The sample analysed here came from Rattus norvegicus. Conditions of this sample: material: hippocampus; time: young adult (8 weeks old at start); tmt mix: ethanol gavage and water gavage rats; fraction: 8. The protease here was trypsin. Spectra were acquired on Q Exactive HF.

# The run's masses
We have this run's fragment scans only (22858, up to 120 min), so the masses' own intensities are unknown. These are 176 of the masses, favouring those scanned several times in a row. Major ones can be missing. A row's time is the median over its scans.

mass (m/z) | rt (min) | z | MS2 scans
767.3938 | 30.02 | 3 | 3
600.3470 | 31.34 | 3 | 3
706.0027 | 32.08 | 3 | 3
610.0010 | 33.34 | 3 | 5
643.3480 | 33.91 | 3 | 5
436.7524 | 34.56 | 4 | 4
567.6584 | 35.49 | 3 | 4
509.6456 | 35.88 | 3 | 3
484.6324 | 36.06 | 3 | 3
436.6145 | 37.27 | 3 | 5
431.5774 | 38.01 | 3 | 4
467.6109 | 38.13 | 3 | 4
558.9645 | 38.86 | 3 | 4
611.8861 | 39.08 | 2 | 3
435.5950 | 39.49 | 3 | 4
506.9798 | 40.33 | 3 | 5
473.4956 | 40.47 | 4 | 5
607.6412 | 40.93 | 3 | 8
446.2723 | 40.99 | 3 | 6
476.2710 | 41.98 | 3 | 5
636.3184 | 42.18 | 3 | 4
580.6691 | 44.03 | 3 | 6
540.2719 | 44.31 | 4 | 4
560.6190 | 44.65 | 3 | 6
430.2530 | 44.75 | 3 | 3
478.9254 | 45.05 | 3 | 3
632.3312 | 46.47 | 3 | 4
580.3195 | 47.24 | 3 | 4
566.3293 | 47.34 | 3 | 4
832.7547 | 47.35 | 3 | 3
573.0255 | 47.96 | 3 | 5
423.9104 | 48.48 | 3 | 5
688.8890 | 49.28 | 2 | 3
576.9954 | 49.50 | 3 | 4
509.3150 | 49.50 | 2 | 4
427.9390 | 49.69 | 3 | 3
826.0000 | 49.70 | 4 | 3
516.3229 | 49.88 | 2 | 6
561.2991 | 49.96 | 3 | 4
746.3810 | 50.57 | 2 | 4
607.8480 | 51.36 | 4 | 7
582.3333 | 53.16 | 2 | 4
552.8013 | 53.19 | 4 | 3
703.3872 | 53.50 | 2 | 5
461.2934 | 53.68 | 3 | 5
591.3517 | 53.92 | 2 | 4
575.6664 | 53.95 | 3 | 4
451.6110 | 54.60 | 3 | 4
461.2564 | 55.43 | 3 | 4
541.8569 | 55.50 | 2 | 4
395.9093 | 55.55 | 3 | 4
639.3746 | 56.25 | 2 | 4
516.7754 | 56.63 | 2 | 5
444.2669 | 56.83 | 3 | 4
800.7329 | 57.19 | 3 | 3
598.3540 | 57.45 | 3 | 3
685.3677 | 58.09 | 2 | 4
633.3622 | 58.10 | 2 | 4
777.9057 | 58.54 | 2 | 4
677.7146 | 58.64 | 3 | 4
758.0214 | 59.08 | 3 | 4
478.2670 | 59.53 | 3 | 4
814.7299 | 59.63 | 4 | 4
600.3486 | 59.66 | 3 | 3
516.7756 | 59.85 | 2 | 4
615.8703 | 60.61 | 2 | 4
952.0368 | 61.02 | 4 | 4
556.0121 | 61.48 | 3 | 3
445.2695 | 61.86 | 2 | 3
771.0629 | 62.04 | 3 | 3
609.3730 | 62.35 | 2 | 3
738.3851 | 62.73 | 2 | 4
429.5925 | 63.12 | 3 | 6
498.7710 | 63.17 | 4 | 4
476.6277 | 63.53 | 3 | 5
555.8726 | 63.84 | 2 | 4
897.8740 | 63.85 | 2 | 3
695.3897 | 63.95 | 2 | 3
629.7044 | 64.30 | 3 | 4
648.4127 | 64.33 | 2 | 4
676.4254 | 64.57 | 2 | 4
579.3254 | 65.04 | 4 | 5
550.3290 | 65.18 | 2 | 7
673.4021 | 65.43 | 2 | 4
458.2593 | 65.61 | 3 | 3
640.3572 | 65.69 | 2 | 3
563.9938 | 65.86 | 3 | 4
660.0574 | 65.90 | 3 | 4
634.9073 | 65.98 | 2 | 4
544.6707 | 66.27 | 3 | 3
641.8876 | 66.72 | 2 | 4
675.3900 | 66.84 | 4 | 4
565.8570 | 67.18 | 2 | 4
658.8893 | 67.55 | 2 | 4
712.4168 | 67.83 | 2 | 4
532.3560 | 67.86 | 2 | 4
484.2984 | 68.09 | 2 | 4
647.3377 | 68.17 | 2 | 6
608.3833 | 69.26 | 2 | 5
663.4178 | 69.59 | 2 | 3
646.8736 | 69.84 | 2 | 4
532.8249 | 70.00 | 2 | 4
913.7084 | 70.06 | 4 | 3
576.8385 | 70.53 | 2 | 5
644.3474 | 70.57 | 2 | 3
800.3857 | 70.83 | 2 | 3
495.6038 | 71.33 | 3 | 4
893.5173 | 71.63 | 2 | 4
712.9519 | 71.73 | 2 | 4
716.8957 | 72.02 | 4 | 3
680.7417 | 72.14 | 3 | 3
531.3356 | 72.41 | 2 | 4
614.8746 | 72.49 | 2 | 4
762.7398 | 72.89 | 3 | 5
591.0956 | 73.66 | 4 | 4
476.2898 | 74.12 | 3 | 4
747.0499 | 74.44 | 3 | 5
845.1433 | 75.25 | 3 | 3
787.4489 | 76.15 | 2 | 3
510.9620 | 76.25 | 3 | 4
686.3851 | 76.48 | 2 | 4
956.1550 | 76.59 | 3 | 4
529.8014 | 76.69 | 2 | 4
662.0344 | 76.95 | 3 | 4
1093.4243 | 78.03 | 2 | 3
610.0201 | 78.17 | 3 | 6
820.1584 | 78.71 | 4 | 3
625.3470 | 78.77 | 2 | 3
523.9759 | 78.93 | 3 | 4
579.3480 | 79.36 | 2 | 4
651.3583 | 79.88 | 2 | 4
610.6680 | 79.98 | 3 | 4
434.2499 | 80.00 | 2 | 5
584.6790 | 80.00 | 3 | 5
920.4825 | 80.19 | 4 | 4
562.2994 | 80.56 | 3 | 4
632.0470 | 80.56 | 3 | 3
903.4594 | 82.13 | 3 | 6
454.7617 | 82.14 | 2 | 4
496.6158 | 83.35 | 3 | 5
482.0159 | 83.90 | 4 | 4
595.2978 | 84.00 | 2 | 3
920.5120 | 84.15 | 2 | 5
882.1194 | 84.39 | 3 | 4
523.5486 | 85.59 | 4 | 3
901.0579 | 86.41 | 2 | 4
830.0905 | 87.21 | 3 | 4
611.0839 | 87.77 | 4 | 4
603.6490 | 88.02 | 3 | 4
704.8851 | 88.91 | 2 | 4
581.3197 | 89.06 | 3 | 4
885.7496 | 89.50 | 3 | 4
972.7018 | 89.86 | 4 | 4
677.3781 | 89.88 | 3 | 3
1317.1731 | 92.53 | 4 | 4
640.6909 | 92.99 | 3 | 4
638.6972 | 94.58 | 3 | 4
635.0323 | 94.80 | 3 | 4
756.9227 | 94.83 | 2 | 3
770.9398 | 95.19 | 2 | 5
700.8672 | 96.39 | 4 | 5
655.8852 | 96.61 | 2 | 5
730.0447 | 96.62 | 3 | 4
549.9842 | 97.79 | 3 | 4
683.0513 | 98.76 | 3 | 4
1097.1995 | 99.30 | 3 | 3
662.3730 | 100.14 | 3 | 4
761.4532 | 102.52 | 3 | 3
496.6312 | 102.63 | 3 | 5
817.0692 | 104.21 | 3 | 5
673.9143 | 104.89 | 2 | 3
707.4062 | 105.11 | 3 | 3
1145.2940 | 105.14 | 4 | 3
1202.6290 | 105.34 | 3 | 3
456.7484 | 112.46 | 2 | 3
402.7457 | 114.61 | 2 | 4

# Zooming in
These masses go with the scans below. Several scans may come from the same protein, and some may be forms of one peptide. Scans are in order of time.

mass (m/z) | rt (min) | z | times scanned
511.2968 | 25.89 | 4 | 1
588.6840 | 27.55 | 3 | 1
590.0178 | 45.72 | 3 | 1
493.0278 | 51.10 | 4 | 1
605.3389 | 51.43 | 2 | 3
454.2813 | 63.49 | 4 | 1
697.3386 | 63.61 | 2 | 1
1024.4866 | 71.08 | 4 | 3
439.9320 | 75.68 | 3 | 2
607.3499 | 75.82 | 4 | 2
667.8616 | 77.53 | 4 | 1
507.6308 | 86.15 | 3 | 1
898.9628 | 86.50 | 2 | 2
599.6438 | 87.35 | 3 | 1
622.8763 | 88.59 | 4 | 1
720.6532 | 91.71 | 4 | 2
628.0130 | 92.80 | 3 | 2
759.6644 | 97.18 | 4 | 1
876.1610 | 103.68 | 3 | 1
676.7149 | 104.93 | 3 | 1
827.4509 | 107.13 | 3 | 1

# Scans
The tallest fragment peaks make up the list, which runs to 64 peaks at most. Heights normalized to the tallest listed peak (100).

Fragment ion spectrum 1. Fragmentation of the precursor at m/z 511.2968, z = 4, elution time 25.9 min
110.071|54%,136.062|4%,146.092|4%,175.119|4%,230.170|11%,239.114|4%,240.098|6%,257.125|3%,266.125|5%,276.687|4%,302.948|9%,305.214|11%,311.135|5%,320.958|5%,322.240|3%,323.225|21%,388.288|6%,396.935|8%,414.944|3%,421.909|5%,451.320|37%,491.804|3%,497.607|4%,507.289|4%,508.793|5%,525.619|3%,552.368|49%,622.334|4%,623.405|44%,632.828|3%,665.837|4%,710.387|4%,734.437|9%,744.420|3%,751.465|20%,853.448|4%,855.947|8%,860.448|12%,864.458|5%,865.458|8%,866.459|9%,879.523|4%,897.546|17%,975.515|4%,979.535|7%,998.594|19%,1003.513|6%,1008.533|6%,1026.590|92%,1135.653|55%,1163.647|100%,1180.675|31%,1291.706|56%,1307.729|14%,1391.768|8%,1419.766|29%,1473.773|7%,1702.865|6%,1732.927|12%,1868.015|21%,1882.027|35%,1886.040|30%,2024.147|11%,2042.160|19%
Candidate sequences:
  (+304.21)-C(+57.02)K(+304.21)EHQQATK(+304.21)	high, 99%
Source protein: Ubiquitin carboxyl-terminal hydrolase 15 (Usp15, Q9R085)
Assignments: {"1163.647": "b4", "1026.590": "b3", "1291.706": "b5", "1135.653": "a4", "110.071": "H immonium", "552.368": "y2", "623.405": "y3", "451.320": "y1", "1419.766": "b6", "751.465": "y4", "2042.160": "parent", "998.594": "a3", "897.546": "b2", "305.214": "intact tag", "734.437": "y4-NH3", "1391.768": "a6", "1473.773": "b7-NH3", "508.793": "y6²⁺", "266.125": "internal-HQ", "497.607": "b7³⁺", "710.387": "b6²⁺", "276.687": "y2²⁺", "879.523": "y5", "257.125": "internal-QQ"}

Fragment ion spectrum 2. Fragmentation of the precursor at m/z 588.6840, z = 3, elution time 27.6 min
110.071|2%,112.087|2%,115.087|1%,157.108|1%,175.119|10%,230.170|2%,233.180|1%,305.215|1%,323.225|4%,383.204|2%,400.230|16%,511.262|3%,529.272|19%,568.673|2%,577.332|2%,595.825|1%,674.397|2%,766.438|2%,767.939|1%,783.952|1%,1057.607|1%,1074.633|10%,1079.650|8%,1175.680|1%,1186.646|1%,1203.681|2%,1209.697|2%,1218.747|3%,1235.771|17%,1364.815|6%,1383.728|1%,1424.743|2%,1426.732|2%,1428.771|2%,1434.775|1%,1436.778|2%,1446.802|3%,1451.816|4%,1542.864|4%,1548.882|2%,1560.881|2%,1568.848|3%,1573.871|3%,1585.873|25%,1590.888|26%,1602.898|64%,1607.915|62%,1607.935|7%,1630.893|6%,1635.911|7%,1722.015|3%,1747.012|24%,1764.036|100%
Candidate sequences:
  (+304.21)-LRNK(+304.21)DEPQR	high, 99%
Source protein: CD9 antigen (Cd9, P40241)
Assignments: {"1764.036": "parent", "529.272": "y4", "1235.771": "b5", "400.230": "y3", "175.119": "y1", "1364.815": "b6", "511.262": "y4-H2O", "1218.747": "b5-NH3", "112.087": "R-NH3 immonium", "383.204": "y3-NH3", "674.397": "b6-NH3²⁺", "157.108": "y1-H2O", "305.215": "intact tag", "595.825": "y7²⁺"}

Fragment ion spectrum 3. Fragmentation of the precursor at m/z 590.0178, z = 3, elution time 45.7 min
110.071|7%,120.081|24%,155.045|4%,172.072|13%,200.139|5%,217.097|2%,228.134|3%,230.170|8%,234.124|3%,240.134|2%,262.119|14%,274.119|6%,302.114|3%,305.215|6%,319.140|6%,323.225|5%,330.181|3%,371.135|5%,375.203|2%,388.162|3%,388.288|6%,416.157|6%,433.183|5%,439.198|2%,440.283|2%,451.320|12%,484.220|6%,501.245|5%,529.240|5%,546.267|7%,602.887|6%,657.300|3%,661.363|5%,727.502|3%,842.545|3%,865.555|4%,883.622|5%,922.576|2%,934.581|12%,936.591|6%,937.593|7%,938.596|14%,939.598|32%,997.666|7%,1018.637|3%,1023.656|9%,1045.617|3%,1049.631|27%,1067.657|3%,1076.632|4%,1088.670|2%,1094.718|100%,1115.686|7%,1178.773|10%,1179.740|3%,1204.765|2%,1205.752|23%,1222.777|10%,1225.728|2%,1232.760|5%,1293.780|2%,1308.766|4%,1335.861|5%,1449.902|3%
Candidate sequences:
  GNFNIQPNK(+304.21)K(+304.21)	high, 99%
Source protein: NADH-cytochrome b5 reductase 1 (Cyb5r1, Q5EB81)
Assignments: {"1094.718": "y4", "120.081": "F immonium", "1205.752": "y5-NH3", "262.119": "internal-NF", "172.072": "b2", "451.320": "y1", "1222.777": "y5", "997.666": "y3", "546.267": "b5", "416.157": "b4-NH3", "305.215": "intact tag", "319.140": "b3", "200.139": "internal-NI-CO", "529.240": "b5-NH3", "883.622": "y2", "433.183": "b4", "1335.861": "y6", "155.045": "b2-NH3", "657.300": "b6-NH3", "228.134": "internal-NI", "234.124": "internal-NF-CO", "302.114": "b3-NH3", "1449.902": "y7", "375.203": "internal-FNI"}

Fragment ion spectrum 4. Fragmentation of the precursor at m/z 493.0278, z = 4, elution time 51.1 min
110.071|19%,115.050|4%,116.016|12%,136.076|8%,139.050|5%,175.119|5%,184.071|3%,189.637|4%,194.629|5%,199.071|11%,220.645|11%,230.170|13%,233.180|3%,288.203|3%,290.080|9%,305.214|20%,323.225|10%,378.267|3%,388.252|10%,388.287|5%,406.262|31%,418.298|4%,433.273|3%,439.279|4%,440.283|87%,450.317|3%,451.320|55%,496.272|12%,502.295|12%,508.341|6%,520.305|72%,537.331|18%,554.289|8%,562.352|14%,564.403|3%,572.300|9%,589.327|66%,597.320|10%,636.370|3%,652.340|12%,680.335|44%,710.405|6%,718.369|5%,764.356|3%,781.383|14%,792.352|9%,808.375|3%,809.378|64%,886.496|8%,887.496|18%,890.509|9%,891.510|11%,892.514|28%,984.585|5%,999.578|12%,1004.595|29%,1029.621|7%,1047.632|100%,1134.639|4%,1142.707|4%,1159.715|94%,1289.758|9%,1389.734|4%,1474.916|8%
Candidate sequences: not identified

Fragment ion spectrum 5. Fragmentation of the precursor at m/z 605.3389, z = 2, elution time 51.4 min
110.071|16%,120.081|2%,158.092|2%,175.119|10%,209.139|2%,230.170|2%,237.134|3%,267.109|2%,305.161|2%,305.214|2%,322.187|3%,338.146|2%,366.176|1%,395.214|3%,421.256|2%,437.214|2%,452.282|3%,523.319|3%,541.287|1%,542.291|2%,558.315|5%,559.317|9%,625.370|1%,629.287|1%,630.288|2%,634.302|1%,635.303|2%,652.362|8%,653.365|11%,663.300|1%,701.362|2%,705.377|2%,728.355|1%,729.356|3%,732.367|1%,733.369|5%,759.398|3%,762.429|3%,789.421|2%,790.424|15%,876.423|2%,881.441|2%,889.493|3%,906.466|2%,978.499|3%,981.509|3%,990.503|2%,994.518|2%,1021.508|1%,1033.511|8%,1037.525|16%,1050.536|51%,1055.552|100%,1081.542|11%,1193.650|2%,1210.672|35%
Candidate sequences:
  (+304.21)-FAEHVFR	high, 99%
Source protein: Neuron-specific calcium-binding protein hippocalcin (Hpca, P84076) (or a close relative)
Assignments: {"110.071": "H immonium", "175.119": "y1", "652.362": "b3", "558.315": "y4", "395.214": "b4²⁺", "523.319": "b2", "452.282": "b1", "322.187": "y2", "305.161": "y2-NH3", "789.421": "b4", "158.092": "y1-NH3", "421.256": "y3", "305.214": "intact tag", "120.081": "F immonium", "541.287": "y4-NH3"}

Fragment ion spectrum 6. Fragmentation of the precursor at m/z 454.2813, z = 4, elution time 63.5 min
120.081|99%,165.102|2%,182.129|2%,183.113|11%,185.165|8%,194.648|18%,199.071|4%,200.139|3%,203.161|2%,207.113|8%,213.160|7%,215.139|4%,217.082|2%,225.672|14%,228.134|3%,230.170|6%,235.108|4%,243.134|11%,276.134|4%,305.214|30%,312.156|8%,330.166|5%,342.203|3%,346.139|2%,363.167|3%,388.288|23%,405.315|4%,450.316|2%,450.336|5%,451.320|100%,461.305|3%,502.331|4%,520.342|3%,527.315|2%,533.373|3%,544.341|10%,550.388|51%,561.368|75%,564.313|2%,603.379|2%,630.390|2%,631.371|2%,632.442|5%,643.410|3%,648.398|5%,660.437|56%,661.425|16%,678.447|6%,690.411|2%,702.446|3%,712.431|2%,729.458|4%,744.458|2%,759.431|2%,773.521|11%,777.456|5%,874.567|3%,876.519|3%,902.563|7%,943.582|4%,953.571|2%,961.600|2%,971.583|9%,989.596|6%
Candidate sequences:
  K(+304.21)QVLESFQVK(+304.21)	fairly high, 90%
  (+304.21)-KQVLESFQVK(+304.21)	very low, 5%
Source protein: CD9 antigen (Cd9, P40241)
Assignments (best match): {"451.320": "y1", "120.081": "F immonium", "561.368": "b2", "660.437": "b3", "550.388": "y2", "305.214": "intact tag", "661.425": "y3-NH3", "243.134": "internal-LE", "773.521": "b4", "544.341": "b2-NH3", "971.583": "b6-H2O", "185.165": "internal-VL-CO", "312.156": "internal-LES-H2O", "207.113": "internal-SF-CO", "213.160": "internal-VL", "902.563": "b5", "989.596": "b6", "678.447": "y3", "330.166": "internal-LES", "632.442": "a3", "215.139": "internal-LE-CO", "405.315": "a1", "199.071": "internal-ES-H2O", "276.134": "internal-FQ", "235.108": "internal-SF", "643.410": "b3-NH3", "200.139": "internal-QV-CO", "533.373": "a2", "342.203": "internal-VLE", "363.167": "internal-SFQ", "874.567": "a5", "228.134": "internal-QV", "961.600": "a6", "217.082": "internal-ES"}

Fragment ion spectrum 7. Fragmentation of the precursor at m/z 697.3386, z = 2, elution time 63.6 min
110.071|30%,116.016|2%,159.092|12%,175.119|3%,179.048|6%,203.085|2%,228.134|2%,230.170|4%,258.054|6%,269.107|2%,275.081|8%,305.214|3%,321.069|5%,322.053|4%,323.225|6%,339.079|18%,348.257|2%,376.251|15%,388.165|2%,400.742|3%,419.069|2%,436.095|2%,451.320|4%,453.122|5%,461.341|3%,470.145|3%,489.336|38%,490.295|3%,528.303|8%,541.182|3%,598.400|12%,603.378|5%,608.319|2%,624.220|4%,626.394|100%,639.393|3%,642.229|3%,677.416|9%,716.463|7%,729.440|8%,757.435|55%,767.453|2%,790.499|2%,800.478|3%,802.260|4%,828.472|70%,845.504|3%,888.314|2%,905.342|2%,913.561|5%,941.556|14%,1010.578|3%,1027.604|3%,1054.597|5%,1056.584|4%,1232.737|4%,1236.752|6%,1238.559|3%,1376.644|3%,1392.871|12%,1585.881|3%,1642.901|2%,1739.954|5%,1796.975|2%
Candidate sequences:
  (+304.21)-AIHMALNC(+57.02)C(+57.02)	high, 99%
Source protein: CD9 antigen (Cd9, P40241)
Assignments: {"626.394": "b3", "828.472": "b5", "757.435": "b4", "489.336": "b2", "110.071": "H immonium", "339.079": "y2", "376.251": "b1", "941.556": "b6", "598.400": "a3", "275.081": "internal-NC(+57.02)", "528.303": "b7²⁺", "729.440": "a4", "179.048": "y1", "453.122": "y3", "913.561": "a6", "321.069": "y2-H2O", "461.341": "a2", "305.214": "intact tag", "800.478": "a5", "436.095": "y3-NH3", "348.257": "a1", "203.085": "internal-MA", "228.134": "internal-LN", "905.342": "y7", "269.107": "internal-HM", "608.319": "b8²⁺", "888.314": "y7-NH3", "388.165": "internal-LNC(+57.02)"}

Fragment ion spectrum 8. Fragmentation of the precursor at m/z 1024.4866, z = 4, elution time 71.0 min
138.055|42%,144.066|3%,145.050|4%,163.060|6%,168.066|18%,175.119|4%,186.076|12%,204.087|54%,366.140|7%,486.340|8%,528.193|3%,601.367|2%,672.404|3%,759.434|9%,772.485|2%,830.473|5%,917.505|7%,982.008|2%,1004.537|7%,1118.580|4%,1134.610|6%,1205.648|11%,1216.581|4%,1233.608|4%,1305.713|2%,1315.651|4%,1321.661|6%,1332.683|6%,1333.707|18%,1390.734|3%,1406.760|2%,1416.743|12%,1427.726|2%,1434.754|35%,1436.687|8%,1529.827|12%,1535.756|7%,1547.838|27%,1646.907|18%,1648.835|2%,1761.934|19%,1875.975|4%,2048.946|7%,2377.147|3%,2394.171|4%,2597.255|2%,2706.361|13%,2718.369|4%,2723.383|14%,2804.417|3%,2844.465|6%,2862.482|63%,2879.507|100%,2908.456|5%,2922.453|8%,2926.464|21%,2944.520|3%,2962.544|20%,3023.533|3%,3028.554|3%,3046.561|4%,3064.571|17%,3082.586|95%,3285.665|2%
Candidate sequences: unknown

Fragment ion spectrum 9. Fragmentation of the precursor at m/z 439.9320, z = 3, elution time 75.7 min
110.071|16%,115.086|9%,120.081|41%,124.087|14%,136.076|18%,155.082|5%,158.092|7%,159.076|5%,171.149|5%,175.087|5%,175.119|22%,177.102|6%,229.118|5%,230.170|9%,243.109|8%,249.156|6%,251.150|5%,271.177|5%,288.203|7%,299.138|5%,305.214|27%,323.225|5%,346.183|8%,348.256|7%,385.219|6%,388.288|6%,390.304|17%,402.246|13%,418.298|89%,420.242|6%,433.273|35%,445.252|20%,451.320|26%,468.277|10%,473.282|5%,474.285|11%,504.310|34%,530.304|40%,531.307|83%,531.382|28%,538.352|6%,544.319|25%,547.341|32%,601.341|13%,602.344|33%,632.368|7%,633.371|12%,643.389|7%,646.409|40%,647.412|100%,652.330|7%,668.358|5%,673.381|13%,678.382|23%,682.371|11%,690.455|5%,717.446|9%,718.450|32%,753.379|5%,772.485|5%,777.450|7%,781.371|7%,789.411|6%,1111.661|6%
Candidate sequences:
  (+304.21)-LLDAAGANLR	high, 99%
Source protein: Glyoxylate reductase/hydroxypyruvate reductase (Grhpr, A0A8J8XIM5)
Assignments: {"418.298": "b1", "530.304": "y5", "646.409": "b3", "531.382": "b2", "305.214": "intact tag", "175.119": "y1", "390.304": "a1", "601.341": "y6", "402.246": "y3", "717.446": "b4", "243.109": "internal-GAN", "288.203": "y2", "158.092": "y1-NH3", "385.219": "y3-NH3", "473.282": "y4", "271.177": "y2-NH3"}

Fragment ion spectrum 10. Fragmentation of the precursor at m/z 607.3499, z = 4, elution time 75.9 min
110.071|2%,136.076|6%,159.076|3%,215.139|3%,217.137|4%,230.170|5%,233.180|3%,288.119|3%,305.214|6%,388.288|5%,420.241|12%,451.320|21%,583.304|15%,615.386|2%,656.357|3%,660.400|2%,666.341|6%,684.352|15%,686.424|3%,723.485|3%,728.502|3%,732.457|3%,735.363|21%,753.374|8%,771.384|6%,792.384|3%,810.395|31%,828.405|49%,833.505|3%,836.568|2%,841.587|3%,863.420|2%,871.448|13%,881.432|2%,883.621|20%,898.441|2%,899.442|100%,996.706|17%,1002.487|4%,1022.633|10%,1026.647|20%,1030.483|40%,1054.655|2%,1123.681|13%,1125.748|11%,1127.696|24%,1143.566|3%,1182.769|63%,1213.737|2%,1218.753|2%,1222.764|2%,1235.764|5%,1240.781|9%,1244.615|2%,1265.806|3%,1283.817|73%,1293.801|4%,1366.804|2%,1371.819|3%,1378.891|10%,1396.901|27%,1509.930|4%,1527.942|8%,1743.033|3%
Candidate sequences:
  (+304.21)-DYTSGAMLTGELK(+304.21)K(+304.21)	high, 99%
Source protein: Tryptophan--tRNA ligase, cytoplasmic (Wars1, Q6P7B0)
Assignments: {"899.442": "b6", "1283.817": "y6", "1182.769": "y5", "828.405": "b5", "1030.483": "b7", "810.395": "b5-H2O", "1396.901": "y7", "451.320": "y1", "883.621": "y2", "996.706": "y3", "583.304": "b2", "684.352": "b3", "871.448": "a6", "420.241": "b1", "1125.748": "y4", "1378.891": "y7-H2O", "1527.942": "y8", "753.374": "b4-H2O", "771.384": "b4", "666.341": "b3-H2O", "136.076": "Y immonium", "305.214": "intact tag", "1002.487": "a7", "1509.930": "y8-H2O", "215.139": "internal-LT", "732.457": "internal-GELK(+304.21)", "1265.806": "y6-H2O", "288.119": "internal-TGE", "1743.033": "y11", "656.357": "a3", "159.076": "internal-TG", "1143.566": "b8", "1244.615": "b9", "881.432": "b6-H2O"}

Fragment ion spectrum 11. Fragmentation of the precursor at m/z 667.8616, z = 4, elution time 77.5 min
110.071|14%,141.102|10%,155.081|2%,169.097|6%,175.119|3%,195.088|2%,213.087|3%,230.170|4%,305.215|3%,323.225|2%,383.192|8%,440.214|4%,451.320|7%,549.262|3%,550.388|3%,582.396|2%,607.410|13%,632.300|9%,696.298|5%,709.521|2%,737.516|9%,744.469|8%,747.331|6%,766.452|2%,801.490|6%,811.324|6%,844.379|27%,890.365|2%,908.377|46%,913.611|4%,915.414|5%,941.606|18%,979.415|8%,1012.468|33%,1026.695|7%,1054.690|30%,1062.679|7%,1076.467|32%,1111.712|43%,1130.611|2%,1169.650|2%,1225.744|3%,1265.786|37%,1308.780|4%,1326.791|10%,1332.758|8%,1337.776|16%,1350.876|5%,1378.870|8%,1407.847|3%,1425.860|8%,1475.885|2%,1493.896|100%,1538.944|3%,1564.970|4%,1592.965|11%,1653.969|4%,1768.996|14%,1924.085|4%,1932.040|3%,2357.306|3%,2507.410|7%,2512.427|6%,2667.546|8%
Candidate sequences:
  (+304.21)-K(+304.21)GFIGPGIDVPAPDM(+15.99)STGER	high, 99%
Source protein: Glutamate dehydrogenase 1, mitochondrial (Glud1, P10860)
Assignments: {"1493.896": "b9", "908.377": "y8", "1111.712": "b5", "1265.786": "b7", "1012.468": "y10-CH4SO", "1076.467": "y10", "1054.690": "b4", "844.379": "y8-CH4SO", "941.606": "b3", "1592.965": "b10", "141.102": "internal-PA-CO", "632.300": "y6-CH4SO", "737.516": "b1", "383.192": "internal-PGID", "1378.870": "b8", "979.415": "y9", "1026.695": "a4", "811.324": "y7", "169.097": "internal-PA", "747.331": "y7-CH4SO", "696.298": "y6", "915.414": "y9-CH4SO", "1350.876": "a8", "913.611": "a3", "1564.970": "a10", "549.262": "y5", "175.119": "y1", "305.215": "intact tag", "213.087": "internal-PD", "155.081": "internal-GP", "890.365": "y8-H2O", "709.521": "a1", "1475.885": "b9-H2O"}

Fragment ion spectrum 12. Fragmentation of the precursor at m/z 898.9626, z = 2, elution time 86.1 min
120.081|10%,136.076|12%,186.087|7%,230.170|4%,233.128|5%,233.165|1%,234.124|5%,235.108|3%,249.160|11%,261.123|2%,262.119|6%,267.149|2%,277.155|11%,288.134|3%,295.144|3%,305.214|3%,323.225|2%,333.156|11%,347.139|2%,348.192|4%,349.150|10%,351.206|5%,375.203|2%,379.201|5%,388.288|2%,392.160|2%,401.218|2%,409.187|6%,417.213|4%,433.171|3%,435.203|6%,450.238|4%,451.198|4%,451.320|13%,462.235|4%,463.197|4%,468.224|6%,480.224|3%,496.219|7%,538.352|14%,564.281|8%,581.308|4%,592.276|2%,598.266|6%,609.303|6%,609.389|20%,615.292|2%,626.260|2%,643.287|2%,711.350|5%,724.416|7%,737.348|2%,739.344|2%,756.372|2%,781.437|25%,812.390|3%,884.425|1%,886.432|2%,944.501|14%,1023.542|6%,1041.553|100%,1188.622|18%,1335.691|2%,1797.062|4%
Candidate sequences:
  IYANFFPYGDASK(+304.21)	high, 99%
Source protein: Neuron-specific calcium-binding protein hippocalcin (Hpca, P84076) (or a close relative)
Assignments: {"1041.553": "y7", "781.437": "y5", "609.389": "y3", "1188.622": "y8", "538.352": "y2", "944.501": "y6", "451.320": "y1", "136.076": "Y immonium", "333.156": "internal-ANF", "249.160": "a2", "277.155": "b2", "120.081": "F immonium", "349.150": "internal-YAN", "186.087": "internal-AN", "496.219": "internal-YANF", "724.416": "y4", "409.187": "internal-NFF", "609.303": "b5", "1023.542": "y7-H2O", "262.119": "internal-NF", "234.124": "internal-NF-CO", "233.128": "internal-PY-CO", "348.192": "b3", "581.308": "a5", "462.235": "b4", "305.214": "intact tag", "433.171": "internal-PYGD", "295.144": "internal-FF", "235.108": "internal-YA", "480.224": "internal-ANFF", "1335.691": "y9", "261.123": "internal-PY", "267.149": "internal-FF-CO", "739.344": "b6-NH3", "756.372": "b6", "592.276": "b5-NH3"}

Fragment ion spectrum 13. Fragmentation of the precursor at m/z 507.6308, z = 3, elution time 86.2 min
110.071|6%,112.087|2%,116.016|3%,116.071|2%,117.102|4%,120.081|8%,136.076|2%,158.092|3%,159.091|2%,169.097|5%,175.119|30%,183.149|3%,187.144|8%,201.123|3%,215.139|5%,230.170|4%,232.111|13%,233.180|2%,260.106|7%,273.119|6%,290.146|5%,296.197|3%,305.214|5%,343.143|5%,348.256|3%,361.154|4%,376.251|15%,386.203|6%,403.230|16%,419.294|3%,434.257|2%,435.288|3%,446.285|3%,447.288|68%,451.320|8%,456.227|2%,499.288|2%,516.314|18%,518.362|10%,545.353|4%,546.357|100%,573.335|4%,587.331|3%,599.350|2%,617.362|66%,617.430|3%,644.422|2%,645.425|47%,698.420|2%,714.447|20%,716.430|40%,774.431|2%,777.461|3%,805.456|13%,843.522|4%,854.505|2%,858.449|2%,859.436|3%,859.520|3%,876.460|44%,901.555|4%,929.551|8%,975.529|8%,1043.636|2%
Candidate sequences:
  (+304.21)-AAVVC(+57.02)VTLLDR	high, 99%
Source protein: Uridine phosphorylase (Upp2, A6JF60)
Assignments: {"546.357": "b3", "447.288": "b2", "617.362": "y5", "645.425": "b4", "876.460": "y7", "716.430": "y6", "175.119": "y1", "516.314": "y4", "403.230": "y3", "376.251": "b1", "805.456": "b5", "232.111": "internal-VC(+57.02)-CO", "518.362": "a3", "187.144": "internal-TL-CO", "975.529": "y8", "260.106": "internal-VC(+57.02)", "386.203": "y3-NH3", "273.119": "y2-NH3", "215.139": "internal-TL", "290.146": "y2", "305.214": "intact tag", "343.143": "internal-C(+57.02)VT-H2O", "361.154": "internal-C(+57.02)VT", "419.294": "a2", "777.461": "a5", "158.092": "y1-NH3", "348.256": "a1", "617.430": "a4", "859.436": "y7-NH3", "201.123": "internal-VT", "858.449": "y7-H2O", "698.420": "y6-H2O", "599.350": "y5-H2O", "499.288": "y4-NH3", "112.087": "R-NH3 immonium"}

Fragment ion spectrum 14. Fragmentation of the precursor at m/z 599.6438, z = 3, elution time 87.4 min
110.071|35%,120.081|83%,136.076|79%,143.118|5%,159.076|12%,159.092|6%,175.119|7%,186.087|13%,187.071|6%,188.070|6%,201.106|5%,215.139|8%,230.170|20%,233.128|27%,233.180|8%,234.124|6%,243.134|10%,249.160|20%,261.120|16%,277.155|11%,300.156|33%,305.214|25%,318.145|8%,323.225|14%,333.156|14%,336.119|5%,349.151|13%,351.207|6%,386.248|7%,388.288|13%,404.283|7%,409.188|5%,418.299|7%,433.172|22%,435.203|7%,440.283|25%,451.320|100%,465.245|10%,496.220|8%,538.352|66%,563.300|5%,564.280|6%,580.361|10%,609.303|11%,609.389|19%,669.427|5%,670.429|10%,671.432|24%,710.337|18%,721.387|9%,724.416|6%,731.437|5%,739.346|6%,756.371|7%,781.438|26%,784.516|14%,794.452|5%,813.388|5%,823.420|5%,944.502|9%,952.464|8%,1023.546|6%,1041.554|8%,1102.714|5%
The same neutral mass as scan 12, at another charge. Shared peaks include that scan's b6, y1, y2, y3, y4, y5, y6 and y7.
Candidate sequences:
  IYANFFPYGDASK(+304.21)	high, 99%
Source protein: Neuron-specific calcium-binding protein hippocalcin (Hpca, P84076) (or a close relative)
Assignments: {"451.320": "y1", "120.081": "F immonium", "136.076": "Y immonium", "538.352": "y2", "781.438": "y5", "305.214": "intact tag", "433.172": "internal-PYGD", "249.160": "a2", "609.389": "y3", "333.156": "internal-ANF", "349.151": "internal-YAN", "186.087": "internal-AN", "159.076": "internal-AS", "277.155": "b2", "609.303": "b5", "944.502": "y6", "496.220": "internal-YANF", "1041.554": "y7", "318.145": "internal-PYG", "756.371": "b6", "724.416": "y4", "739.346": "b6-NH3", "1023.546": "y7-H2O", "187.071": "internal-DA", "409.188": "internal-NFF", "336.119": "internal-YGD"}

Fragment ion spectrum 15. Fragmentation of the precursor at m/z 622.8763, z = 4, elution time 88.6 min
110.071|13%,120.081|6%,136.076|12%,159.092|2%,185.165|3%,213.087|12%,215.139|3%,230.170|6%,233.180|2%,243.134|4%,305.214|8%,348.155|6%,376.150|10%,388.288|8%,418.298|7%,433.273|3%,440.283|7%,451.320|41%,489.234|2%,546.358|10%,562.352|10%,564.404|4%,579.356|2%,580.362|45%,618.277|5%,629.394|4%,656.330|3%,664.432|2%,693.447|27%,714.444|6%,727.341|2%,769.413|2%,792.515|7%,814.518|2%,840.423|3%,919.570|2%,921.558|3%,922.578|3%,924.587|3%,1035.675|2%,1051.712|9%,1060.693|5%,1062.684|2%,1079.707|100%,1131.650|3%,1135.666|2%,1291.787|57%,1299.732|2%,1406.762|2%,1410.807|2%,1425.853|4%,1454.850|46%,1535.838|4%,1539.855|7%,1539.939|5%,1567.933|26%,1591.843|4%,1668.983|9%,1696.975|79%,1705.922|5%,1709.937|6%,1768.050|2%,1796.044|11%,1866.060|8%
Candidate sequences:
  (+304.21)-LQTK(+304.21)PDYLEVLEK(+304.21)	high, 99%
Source protein: SLIT and NTRK-like family, member 3 (Slitrk3, D4A062)
Assignments: {"1079.707": "b4", "1696.975": "b9", "1291.787": "b6", "1454.850": "b7", "580.362": "y2", "451.320": "y1", "693.447": "y3", "1567.933": "b8", "213.087": "internal-PD", "136.076": "Y immonium", "1796.044": "b10", "546.358": "b2", "562.352": "y2-H2O", "376.150": "internal-PDY", "1668.983": "a9", "1051.712": "a4", "305.214": "intact tag", "418.298": "b1", "792.515": "y4", "618.277": "internal-PDYLE", "1539.939": "a8", "243.134": "internal-LE", "629.394": "b3-H2O", "215.139": "internal-LE-CO", "921.558": "y5", "489.234": "internal-PDYL", "1768.050": "a10", "1062.684": "b4-NH3"}

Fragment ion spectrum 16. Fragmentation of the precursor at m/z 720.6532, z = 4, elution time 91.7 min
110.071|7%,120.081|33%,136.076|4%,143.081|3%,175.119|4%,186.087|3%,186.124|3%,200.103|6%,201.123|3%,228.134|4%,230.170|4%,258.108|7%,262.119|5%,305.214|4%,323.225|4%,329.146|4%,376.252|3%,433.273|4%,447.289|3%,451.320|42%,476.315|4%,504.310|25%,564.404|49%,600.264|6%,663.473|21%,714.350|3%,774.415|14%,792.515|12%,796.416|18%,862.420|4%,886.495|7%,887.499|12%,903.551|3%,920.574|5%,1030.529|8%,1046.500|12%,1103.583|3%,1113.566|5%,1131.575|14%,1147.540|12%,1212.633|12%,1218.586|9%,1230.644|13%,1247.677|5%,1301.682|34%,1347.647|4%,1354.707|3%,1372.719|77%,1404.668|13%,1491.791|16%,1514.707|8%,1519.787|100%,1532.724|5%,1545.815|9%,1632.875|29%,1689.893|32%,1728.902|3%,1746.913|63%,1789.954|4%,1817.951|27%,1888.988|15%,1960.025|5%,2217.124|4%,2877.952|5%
Candidate sequences:
  (+304.21)-YGAAEPHTVAAFLGGAAAQEVIK(+304.21)	high, 99%
Source protein: NEDD8-activating enzyme E1 regulatory subunit (Nae1, A1L122)
Assignments: {"1519.787": "b12", "1372.719": "b11", "1746.913": "b15", "564.404": "y2", "451.320": "y1", "1301.682": "b10", "120.081": "F immonium", "1689.893": "b14", "1632.875": "b13", "1817.951": "b16", "663.473": "y3", "796.416": "b5", "1491.791": "a12", "1888.988": "b17", "1131.575": "b8", "1230.644": "b9", "792.515": "y4", "1212.633": "b9-H2O", "1030.529": "b7", "258.108": "internal-QE", "110.071": "H immonium", "200.103": "internal-AQ", "1113.566": "b8-H2O", "1960.025": "b18", "920.574": "y5", "2217.124": "b20", "1789.954": "a16", "136.076": "Y immonium", "305.214": "intact tag", "228.134": "internal-LGG", "329.146": "internal-AQE", "1728.902": "b15-H2O", "186.087": "internal-GGA", "903.551": "y5-NH3", "201.123": "internal-TV", "1354.707": "b11-H2O", "1103.583": "a8", "143.081": "internal-AA"}

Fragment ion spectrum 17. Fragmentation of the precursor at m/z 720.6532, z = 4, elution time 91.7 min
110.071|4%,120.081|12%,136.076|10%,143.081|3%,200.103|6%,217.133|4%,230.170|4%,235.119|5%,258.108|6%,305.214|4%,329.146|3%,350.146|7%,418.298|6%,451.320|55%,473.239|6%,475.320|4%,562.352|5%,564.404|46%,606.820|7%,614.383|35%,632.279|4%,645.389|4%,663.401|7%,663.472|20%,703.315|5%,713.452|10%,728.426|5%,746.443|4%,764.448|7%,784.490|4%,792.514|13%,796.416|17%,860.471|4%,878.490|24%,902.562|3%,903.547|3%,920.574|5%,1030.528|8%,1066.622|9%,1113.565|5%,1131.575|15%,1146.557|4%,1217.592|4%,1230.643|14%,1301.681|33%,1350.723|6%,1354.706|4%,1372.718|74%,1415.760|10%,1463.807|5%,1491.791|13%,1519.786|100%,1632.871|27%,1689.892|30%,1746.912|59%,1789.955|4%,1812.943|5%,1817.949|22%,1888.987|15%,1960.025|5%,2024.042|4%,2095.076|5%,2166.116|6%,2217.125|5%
Same precursor as scan 16 and at about the same time. Shared peaks include that scan's b17, b18, b20, y1, y2, y3, y4 and y5.
Candidate sequences:
  (+304.21)-YGAAEPHTVAAFLGGAAAQEVIK(+304.21)	high, 99%
Source protein: NEDD8-activating enzyme E1 regulatory subunit (Nae1, A1L122)
Assignments: {"1519.786": "b12", "1372.718": "b11", "1746.912": "b15", "451.320": "y1", "564.404": "y2", "1301.681": "b10", "1689.892": "b14", "1632.871": "b13", "1817.949": "b16", "663.472": "y3", "796.416": "b5", "1888.987": "b17", "1131.575": "b8", "1230.643": "b9", "1491.791": "a12", "792.514": "y4", "120.081": "F immonium", "136.076": "Y immonium", "1030.528": "b7", "606.820": "b9-H2O²⁺", "200.103": "internal-AQ", "258.108": "internal-QE", "1113.565": "b8-H2O", "1960.025": "b18", "2217.125": "b20", "920.574": "y5", "235.119": "internal-PH", "1789.955": "a16", "305.214": "intact tag", "110.071": "H immonium", "1354.706": "b11-H2O", "903.547": "y5-NH3", "143.081": "internal-AA", "329.146": "internal-AQE", "902.562": "y5-H2O"}
Likely co-fragmented peptide: (+304.21)-IGSTTNPFLDIPHDPNAAVYK(+304.21)/4 at m/z 720.40, with b2 475.320, b3 562.352, y2 614.383, b4 663.401, y3 713.452, b5 764.448, y4 784.490, b6 878.490, y7 1066.622, b10 1350.723, y10 1415.760, b11 1463.807, b14 1812.943, b16 2024.042, b17 2095.076, b18 2166.116

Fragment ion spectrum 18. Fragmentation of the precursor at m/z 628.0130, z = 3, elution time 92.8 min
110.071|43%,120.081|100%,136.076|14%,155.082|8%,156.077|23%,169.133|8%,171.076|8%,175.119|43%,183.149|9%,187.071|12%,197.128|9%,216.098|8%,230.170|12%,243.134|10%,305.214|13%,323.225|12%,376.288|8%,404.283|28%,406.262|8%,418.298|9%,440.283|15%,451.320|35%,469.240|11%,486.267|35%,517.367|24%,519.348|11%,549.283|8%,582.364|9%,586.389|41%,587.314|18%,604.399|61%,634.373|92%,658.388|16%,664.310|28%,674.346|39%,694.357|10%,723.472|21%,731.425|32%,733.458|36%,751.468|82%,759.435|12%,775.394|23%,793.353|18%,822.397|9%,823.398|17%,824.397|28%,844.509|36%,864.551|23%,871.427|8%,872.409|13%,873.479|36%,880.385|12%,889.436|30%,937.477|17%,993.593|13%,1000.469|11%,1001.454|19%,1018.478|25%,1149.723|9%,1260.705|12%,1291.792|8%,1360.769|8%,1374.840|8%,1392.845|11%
Candidate sequences:
  (+304.21)-VISFIENTSTPVDR	high, 99%
Source protein: TBC1 domain family member 23 (Tbc1d23, D4AAH9)
Assignments: {"120.081": "F immonium", "751.468": "b4", "604.399": "b3", "175.119": "y1", "586.389": "b3-H2O", "674.346": "y6", "733.458": "b4-H2O", "486.267": "y4", "889.436": "y8", "404.283": "b1", "1018.478": "y9", "517.367": "b2", "864.551": "b5", "775.394": "y7", "723.472": "a4", "1001.454": "y9-NH3", "587.314": "y5", "872.409": "y8-NH3", "993.593": "b6", "305.214": "intact tag", "469.240": "y4-NH3", "1000.469": "y9-H2O", "243.134": "internal-IE", "197.128": "internal-PV", "169.133": "internal-PV-CO", "216.098": "internal-NT", "376.288": "a1", "871.427": "y8-H2O"}

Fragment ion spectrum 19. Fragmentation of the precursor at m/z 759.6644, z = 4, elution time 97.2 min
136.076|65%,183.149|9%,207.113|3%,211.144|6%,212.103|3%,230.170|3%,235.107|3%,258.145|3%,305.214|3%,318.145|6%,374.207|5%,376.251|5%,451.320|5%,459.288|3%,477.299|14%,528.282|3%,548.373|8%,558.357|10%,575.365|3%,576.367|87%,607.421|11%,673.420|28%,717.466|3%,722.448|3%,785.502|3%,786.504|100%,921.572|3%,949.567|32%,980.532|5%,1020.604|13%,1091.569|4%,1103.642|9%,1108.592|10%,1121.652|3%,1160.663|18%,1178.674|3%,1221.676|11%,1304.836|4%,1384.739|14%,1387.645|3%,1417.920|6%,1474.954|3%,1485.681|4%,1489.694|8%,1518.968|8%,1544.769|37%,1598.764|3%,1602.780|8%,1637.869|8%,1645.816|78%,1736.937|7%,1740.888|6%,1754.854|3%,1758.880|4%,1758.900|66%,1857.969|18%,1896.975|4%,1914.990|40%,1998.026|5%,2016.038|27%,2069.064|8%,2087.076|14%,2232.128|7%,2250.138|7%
Candidate sequences:
  (+304.21)-ATVPIYATGVLTC(+57.02)YIQEEDRK(+304.21)	high, 99%
Source protein: RAB11-binding protein RELCH (Relch, A0A8I5ZRA1)
Assignments: {"786.504": "b5", "576.367": "b3", "1645.816": "y10", "1758.900": "y11", "136.076": "Y immonium", "1914.990": "y13", "1544.769": "y9", "949.567": "b6", "673.420": "b4", "2016.038": "y14", "1857.969": "y12", "1160.663": "b9-H2O", "477.299": "b2", "2087.076": "y15", "1384.739": "y8", "1020.604": "b7", "1221.676": "y7", "607.421": "y2", "1108.592": "y6", "558.357": "b3-H2O", "1103.642": "b8-H2O", "183.149": "internal-PI-CO", "2069.064": "y15-H2O", "548.373": "a3", "2250.138": "y16", "2232.128": "y16-H2O", "211.144": "internal-PI", "1740.888": "y11-H2O", "1998.026": "y14-H2O", "451.320": "y1", "374.207": "internal-PIY", "376.251": "b1", "980.532": "y5", "1896.975": "y13-H2O", "1091.569": "y6-NH3", "1121.652": "b8", "1178.674": "b9", "235.107": "internal-YA", "459.288": "b2-H2O", "305.214": "intact tag", "722.448": "y3", "921.572": "a6", "207.113": "internal-YA-CO", "258.145": "internal-TGV"}

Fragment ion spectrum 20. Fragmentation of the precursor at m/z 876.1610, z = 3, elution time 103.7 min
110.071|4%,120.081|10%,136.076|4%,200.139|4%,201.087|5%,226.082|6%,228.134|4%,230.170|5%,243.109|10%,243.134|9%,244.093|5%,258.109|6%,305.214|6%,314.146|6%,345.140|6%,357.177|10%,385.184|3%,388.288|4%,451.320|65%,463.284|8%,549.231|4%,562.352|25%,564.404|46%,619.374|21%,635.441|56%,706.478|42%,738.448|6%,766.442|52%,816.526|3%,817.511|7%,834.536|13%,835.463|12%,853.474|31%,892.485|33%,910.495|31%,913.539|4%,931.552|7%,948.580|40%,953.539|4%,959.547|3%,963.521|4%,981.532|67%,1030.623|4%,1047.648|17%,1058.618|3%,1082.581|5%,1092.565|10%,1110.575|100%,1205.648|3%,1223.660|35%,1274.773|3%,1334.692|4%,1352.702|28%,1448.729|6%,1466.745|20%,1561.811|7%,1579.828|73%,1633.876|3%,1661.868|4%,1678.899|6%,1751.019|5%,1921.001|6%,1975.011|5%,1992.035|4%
Candidate sequences:
  (+304.21)-GTVGFSGAELENLVNQAALK(+304.21)	high, 99%
Source protein: ATP-dependent zinc metalloprotease YME1L1 (Yme1l1, Q925S8)
Assignments: {"1110.575": "b9", "1579.828": "b13", "981.532": "b8", "451.320": "y1", "635.441": "y3", "766.442": "b5", "564.404": "y2", "706.478": "y4", "948.580": "y6", "1223.660": "b10", "892.485": "b7-H2O", "910.495": "b7", "853.474": "b6", "1352.702": "b11", "562.352": "b3", "619.374": "b4", "1466.745": "b12", "1047.648": "y7", "834.536": "y5", "835.463": "b6-H2O", "357.177": "internal-LEN", "120.081": "F immonium", "243.109": "internal-NQ", "1092.565": "b9-H2O", "243.134": "internal-EL", "463.284": "b2", "931.552": "y6-NH3", "1561.811": "b13-H2O", "817.511": "y5-NH3", "345.140": "internal-SGAE", "314.146": "internal-NQA", "1448.729": "b12-H2O", "738.448": "a5", "1921.001": "b16", "226.082": "internal-EN-H2O", "1678.899": "b14", "305.214": "intact tag", "258.109": "internal-GAE", "201.087": "internal-AE", "244.093": "internal-EN", "1975.011": "b17-NH3", "1082.581": "a9", "228.134": "internal-NL", "1992.035": "b17", "963.521": "b8-H2O", "1334.692": "b11-H2O", "1030.623": "y7-NH3", "1661.868": "b14-NH3", "953.539": "a8", "200.139": "internal-NL-CO", "1205.648": "b10-H2O", "385.184": "internal-NQAA", "1274.773": "y9"}

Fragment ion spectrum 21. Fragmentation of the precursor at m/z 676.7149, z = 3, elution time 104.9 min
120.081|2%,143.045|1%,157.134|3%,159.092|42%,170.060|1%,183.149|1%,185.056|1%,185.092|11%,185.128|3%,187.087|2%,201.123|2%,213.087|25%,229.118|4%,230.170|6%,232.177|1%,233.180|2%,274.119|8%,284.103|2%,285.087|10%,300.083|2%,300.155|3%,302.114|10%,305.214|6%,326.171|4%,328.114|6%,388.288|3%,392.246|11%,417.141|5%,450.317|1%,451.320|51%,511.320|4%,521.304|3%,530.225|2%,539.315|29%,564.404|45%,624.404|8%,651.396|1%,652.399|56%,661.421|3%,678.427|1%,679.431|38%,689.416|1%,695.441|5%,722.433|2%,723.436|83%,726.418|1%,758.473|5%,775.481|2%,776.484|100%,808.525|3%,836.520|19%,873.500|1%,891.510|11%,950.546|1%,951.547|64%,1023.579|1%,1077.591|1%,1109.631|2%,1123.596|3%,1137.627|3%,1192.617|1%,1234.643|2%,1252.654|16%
Candidate sequences:
  (+304.21)-SFLALDWDPDLK(+304.21)	high, 99%
Source protein: Ubiquitin carboxyl-terminal hydrolase 15 (Usp15, Q9R085)
Assignments: {"776.484": "y4", "723.436": "b4", "951.547": "b6", "652.399": "b3", "451.320": "y1", "564.404": "y2", "159.092": "W immonium", "679.431": "y3", "539.315": "b2", "213.087": "internal-DP", "836.520": "b5", "1252.654": "b8", "185.092": "internal-DP-CO", "891.510": "y5", "392.246": "b1", "302.114": "internal-DW", "274.119": "internal-DW-CO", "624.404": "a3", "328.114": "internal-DPD", "305.214": "intact tag", "758.473": "y4-H2O", "695.441": "a4", "417.141": "internal-DWD", "229.118": "internal-LD", "511.320": "a2", "326.171": "internal-PDL", "300.155": "internal-ALD", "808.525": "a5", "185.128": "internal-LA", "1137.627": "b7", "157.134": "internal-LA-CO", "661.421": "y3-H2O", "521.304": "b2-H2O", "120.081": "F immonium", "201.123": "internal-LD-CO", "530.225": "internal-LDWD", "1234.643": "b8-H2O", "1109.631": "a7", "873.500": "y5-H2O", "1077.591": "y6", "1192.617": "y7"}

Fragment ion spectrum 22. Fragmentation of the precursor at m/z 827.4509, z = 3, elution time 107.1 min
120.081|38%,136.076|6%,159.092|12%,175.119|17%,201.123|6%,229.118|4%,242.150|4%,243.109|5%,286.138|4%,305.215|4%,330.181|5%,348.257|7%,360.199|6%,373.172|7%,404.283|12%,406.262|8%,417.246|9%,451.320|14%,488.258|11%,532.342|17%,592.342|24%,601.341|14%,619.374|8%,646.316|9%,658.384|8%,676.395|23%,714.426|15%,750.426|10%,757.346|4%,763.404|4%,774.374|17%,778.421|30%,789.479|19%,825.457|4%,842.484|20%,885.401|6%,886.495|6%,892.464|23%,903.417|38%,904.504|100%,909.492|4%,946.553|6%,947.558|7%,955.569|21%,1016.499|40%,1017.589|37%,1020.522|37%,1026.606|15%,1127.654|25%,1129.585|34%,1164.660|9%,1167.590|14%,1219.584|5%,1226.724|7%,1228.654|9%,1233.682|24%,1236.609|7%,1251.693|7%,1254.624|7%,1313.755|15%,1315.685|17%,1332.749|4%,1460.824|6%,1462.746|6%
Candidate sequences:
  (+304.21)-TWWNQFSVTALQLLQANR	high, 99%
Source protein: Synaptic vesicle membrane protein VAT-1 homolog (Vat1, Q3MIE4)
Assignments: {"120.081": "F immonium", "1020.522": "b5", "778.421": "b3", "1127.654": "y10", "592.342": "b2", "892.464": "b4", "955.569": "y8", "842.484": "y7", "175.119": "y1", "714.426": "y6", "1026.606": "y9", "1313.755": "y12", "1167.590": "b6", "601.341": "y5", "159.092": "W immonium", "488.258": "y4", "750.426": "a3", "406.262": "b1", "1254.624": "b7", "1226.724": "y11", "1236.609": "b7-H2O", "360.199": "y3", "201.123": "internal-VT", "1460.824": "y13", "243.109": "internal-NQ", "242.150": "internal-LQ", "825.457": "y7-NH3", "305.215": "intact tag"}
Likely co-fragmented peptide: (+304.21)-VQSGLDLFSVLLEQNDLER/3 at m/z 827.12, with y3 417.246, b2 532.342, b3 619.374, y5 646.316, b4 676.395, y6 774.374, b5 789.479, y7 903.417, b6 904.504, y8 1016.499, b7 1017.589, y9 1129.585, b8 1164.660, y10 1228.654, b9 1251.693, y11 1315.685, y12 1462.746

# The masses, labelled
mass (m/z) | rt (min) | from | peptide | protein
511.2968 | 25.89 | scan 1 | (+304.21)-C(+57.02)K(+304.21)EHQQATK(+304.21) | Usp15
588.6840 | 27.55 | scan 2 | (+304.21)-LRNK(+304.21)DEPQR | Cd9
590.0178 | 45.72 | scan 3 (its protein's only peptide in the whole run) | GNFNIQPNK(+304.21)K(+304.21) | Cyb5r1 (rests on one peptide)
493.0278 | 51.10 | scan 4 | unknown | -
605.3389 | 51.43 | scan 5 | (+304.21)-FAEHVFR | Hpca (or a close relative)
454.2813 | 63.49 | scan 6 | K(+304.21)QVLESFQVK(+304.21) (site uncertain) | Cd9
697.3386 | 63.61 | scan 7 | (+304.21)-AIHMALNC(+57.02)C(+57.02) | Cd9
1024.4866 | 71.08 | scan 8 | unknown | -
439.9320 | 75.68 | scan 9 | (+304.21)-LLDAAGANLR | Grhpr
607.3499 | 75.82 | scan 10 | (+304.21)-DYTSGAMLTGELK(+304.21)K(+304.21) | Wars1
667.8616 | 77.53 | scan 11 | (+304.21)-K(+304.21)GFIGPGIDVPAPDM(+15.99)STGER | Glud1
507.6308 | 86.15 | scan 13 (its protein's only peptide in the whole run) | (+304.21)-AAVVC(+57.02)VTLLDR | Upp2 (rests on one peptide)
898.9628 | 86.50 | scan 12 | IYANFFPYGDASK(+304.21) | Hpca (or a close relative)
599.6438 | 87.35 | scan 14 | IYANFFPYGDASK(+304.21) | Hpca (or a close relative)
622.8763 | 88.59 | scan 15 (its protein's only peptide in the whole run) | (+304.21)-LQTK(+304.21)PDYLEVLEK(+304.21) | Slitrk3 (rests on one peptide)
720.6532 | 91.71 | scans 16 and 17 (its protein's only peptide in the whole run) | (+304.21)-YGAAEPHTVAAFLGGAAAQEVIK(+304.21) | Nae1 (rests on one peptide)
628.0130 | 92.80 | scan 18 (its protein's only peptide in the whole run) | (+304.21)-VISFIENTSTPVDR | Tbc1d23 (rests on one peptide)
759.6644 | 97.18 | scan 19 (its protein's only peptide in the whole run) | (+304.21)-ATVPIYATGVLTC(+57.02)YIQEEDRK(+304.21) | Relch (rests on one peptide)
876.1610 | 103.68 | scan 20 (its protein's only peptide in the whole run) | (+304.21)-GTVGFSGAELENLVNQAALK(+304.21) | Yme1l1 (rests on one peptide)
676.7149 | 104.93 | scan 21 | (+304.21)-SFLALDWDPDLK(+304.21) | Usp15
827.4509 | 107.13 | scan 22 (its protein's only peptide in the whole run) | (+304.21)-TWWNQFSVTALQLLQANR | Vat1 (rests on one peptide)

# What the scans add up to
- Scans 1 and 21: 2 peptides of Ubiquitin carboxyl-terminal hydrolase 15 (Usp15, Q9R085). These scans cover residues 718-729 and 783-791 of its 952 residues.
- Scans 2, 6 and 7: 3 peptides of CD9 antigen (Cd9, P40241). These scans cover residues 130-138, 143-151 and 168-177 of its 226 residues.
- Scans 5, 12 and 14: 2 peptides of Neuron-specific calcium-binding protein hippocalcin (Hpca, P84076). These scans cover residues 51-70 of its 193 residues. Each could also come from a close relative.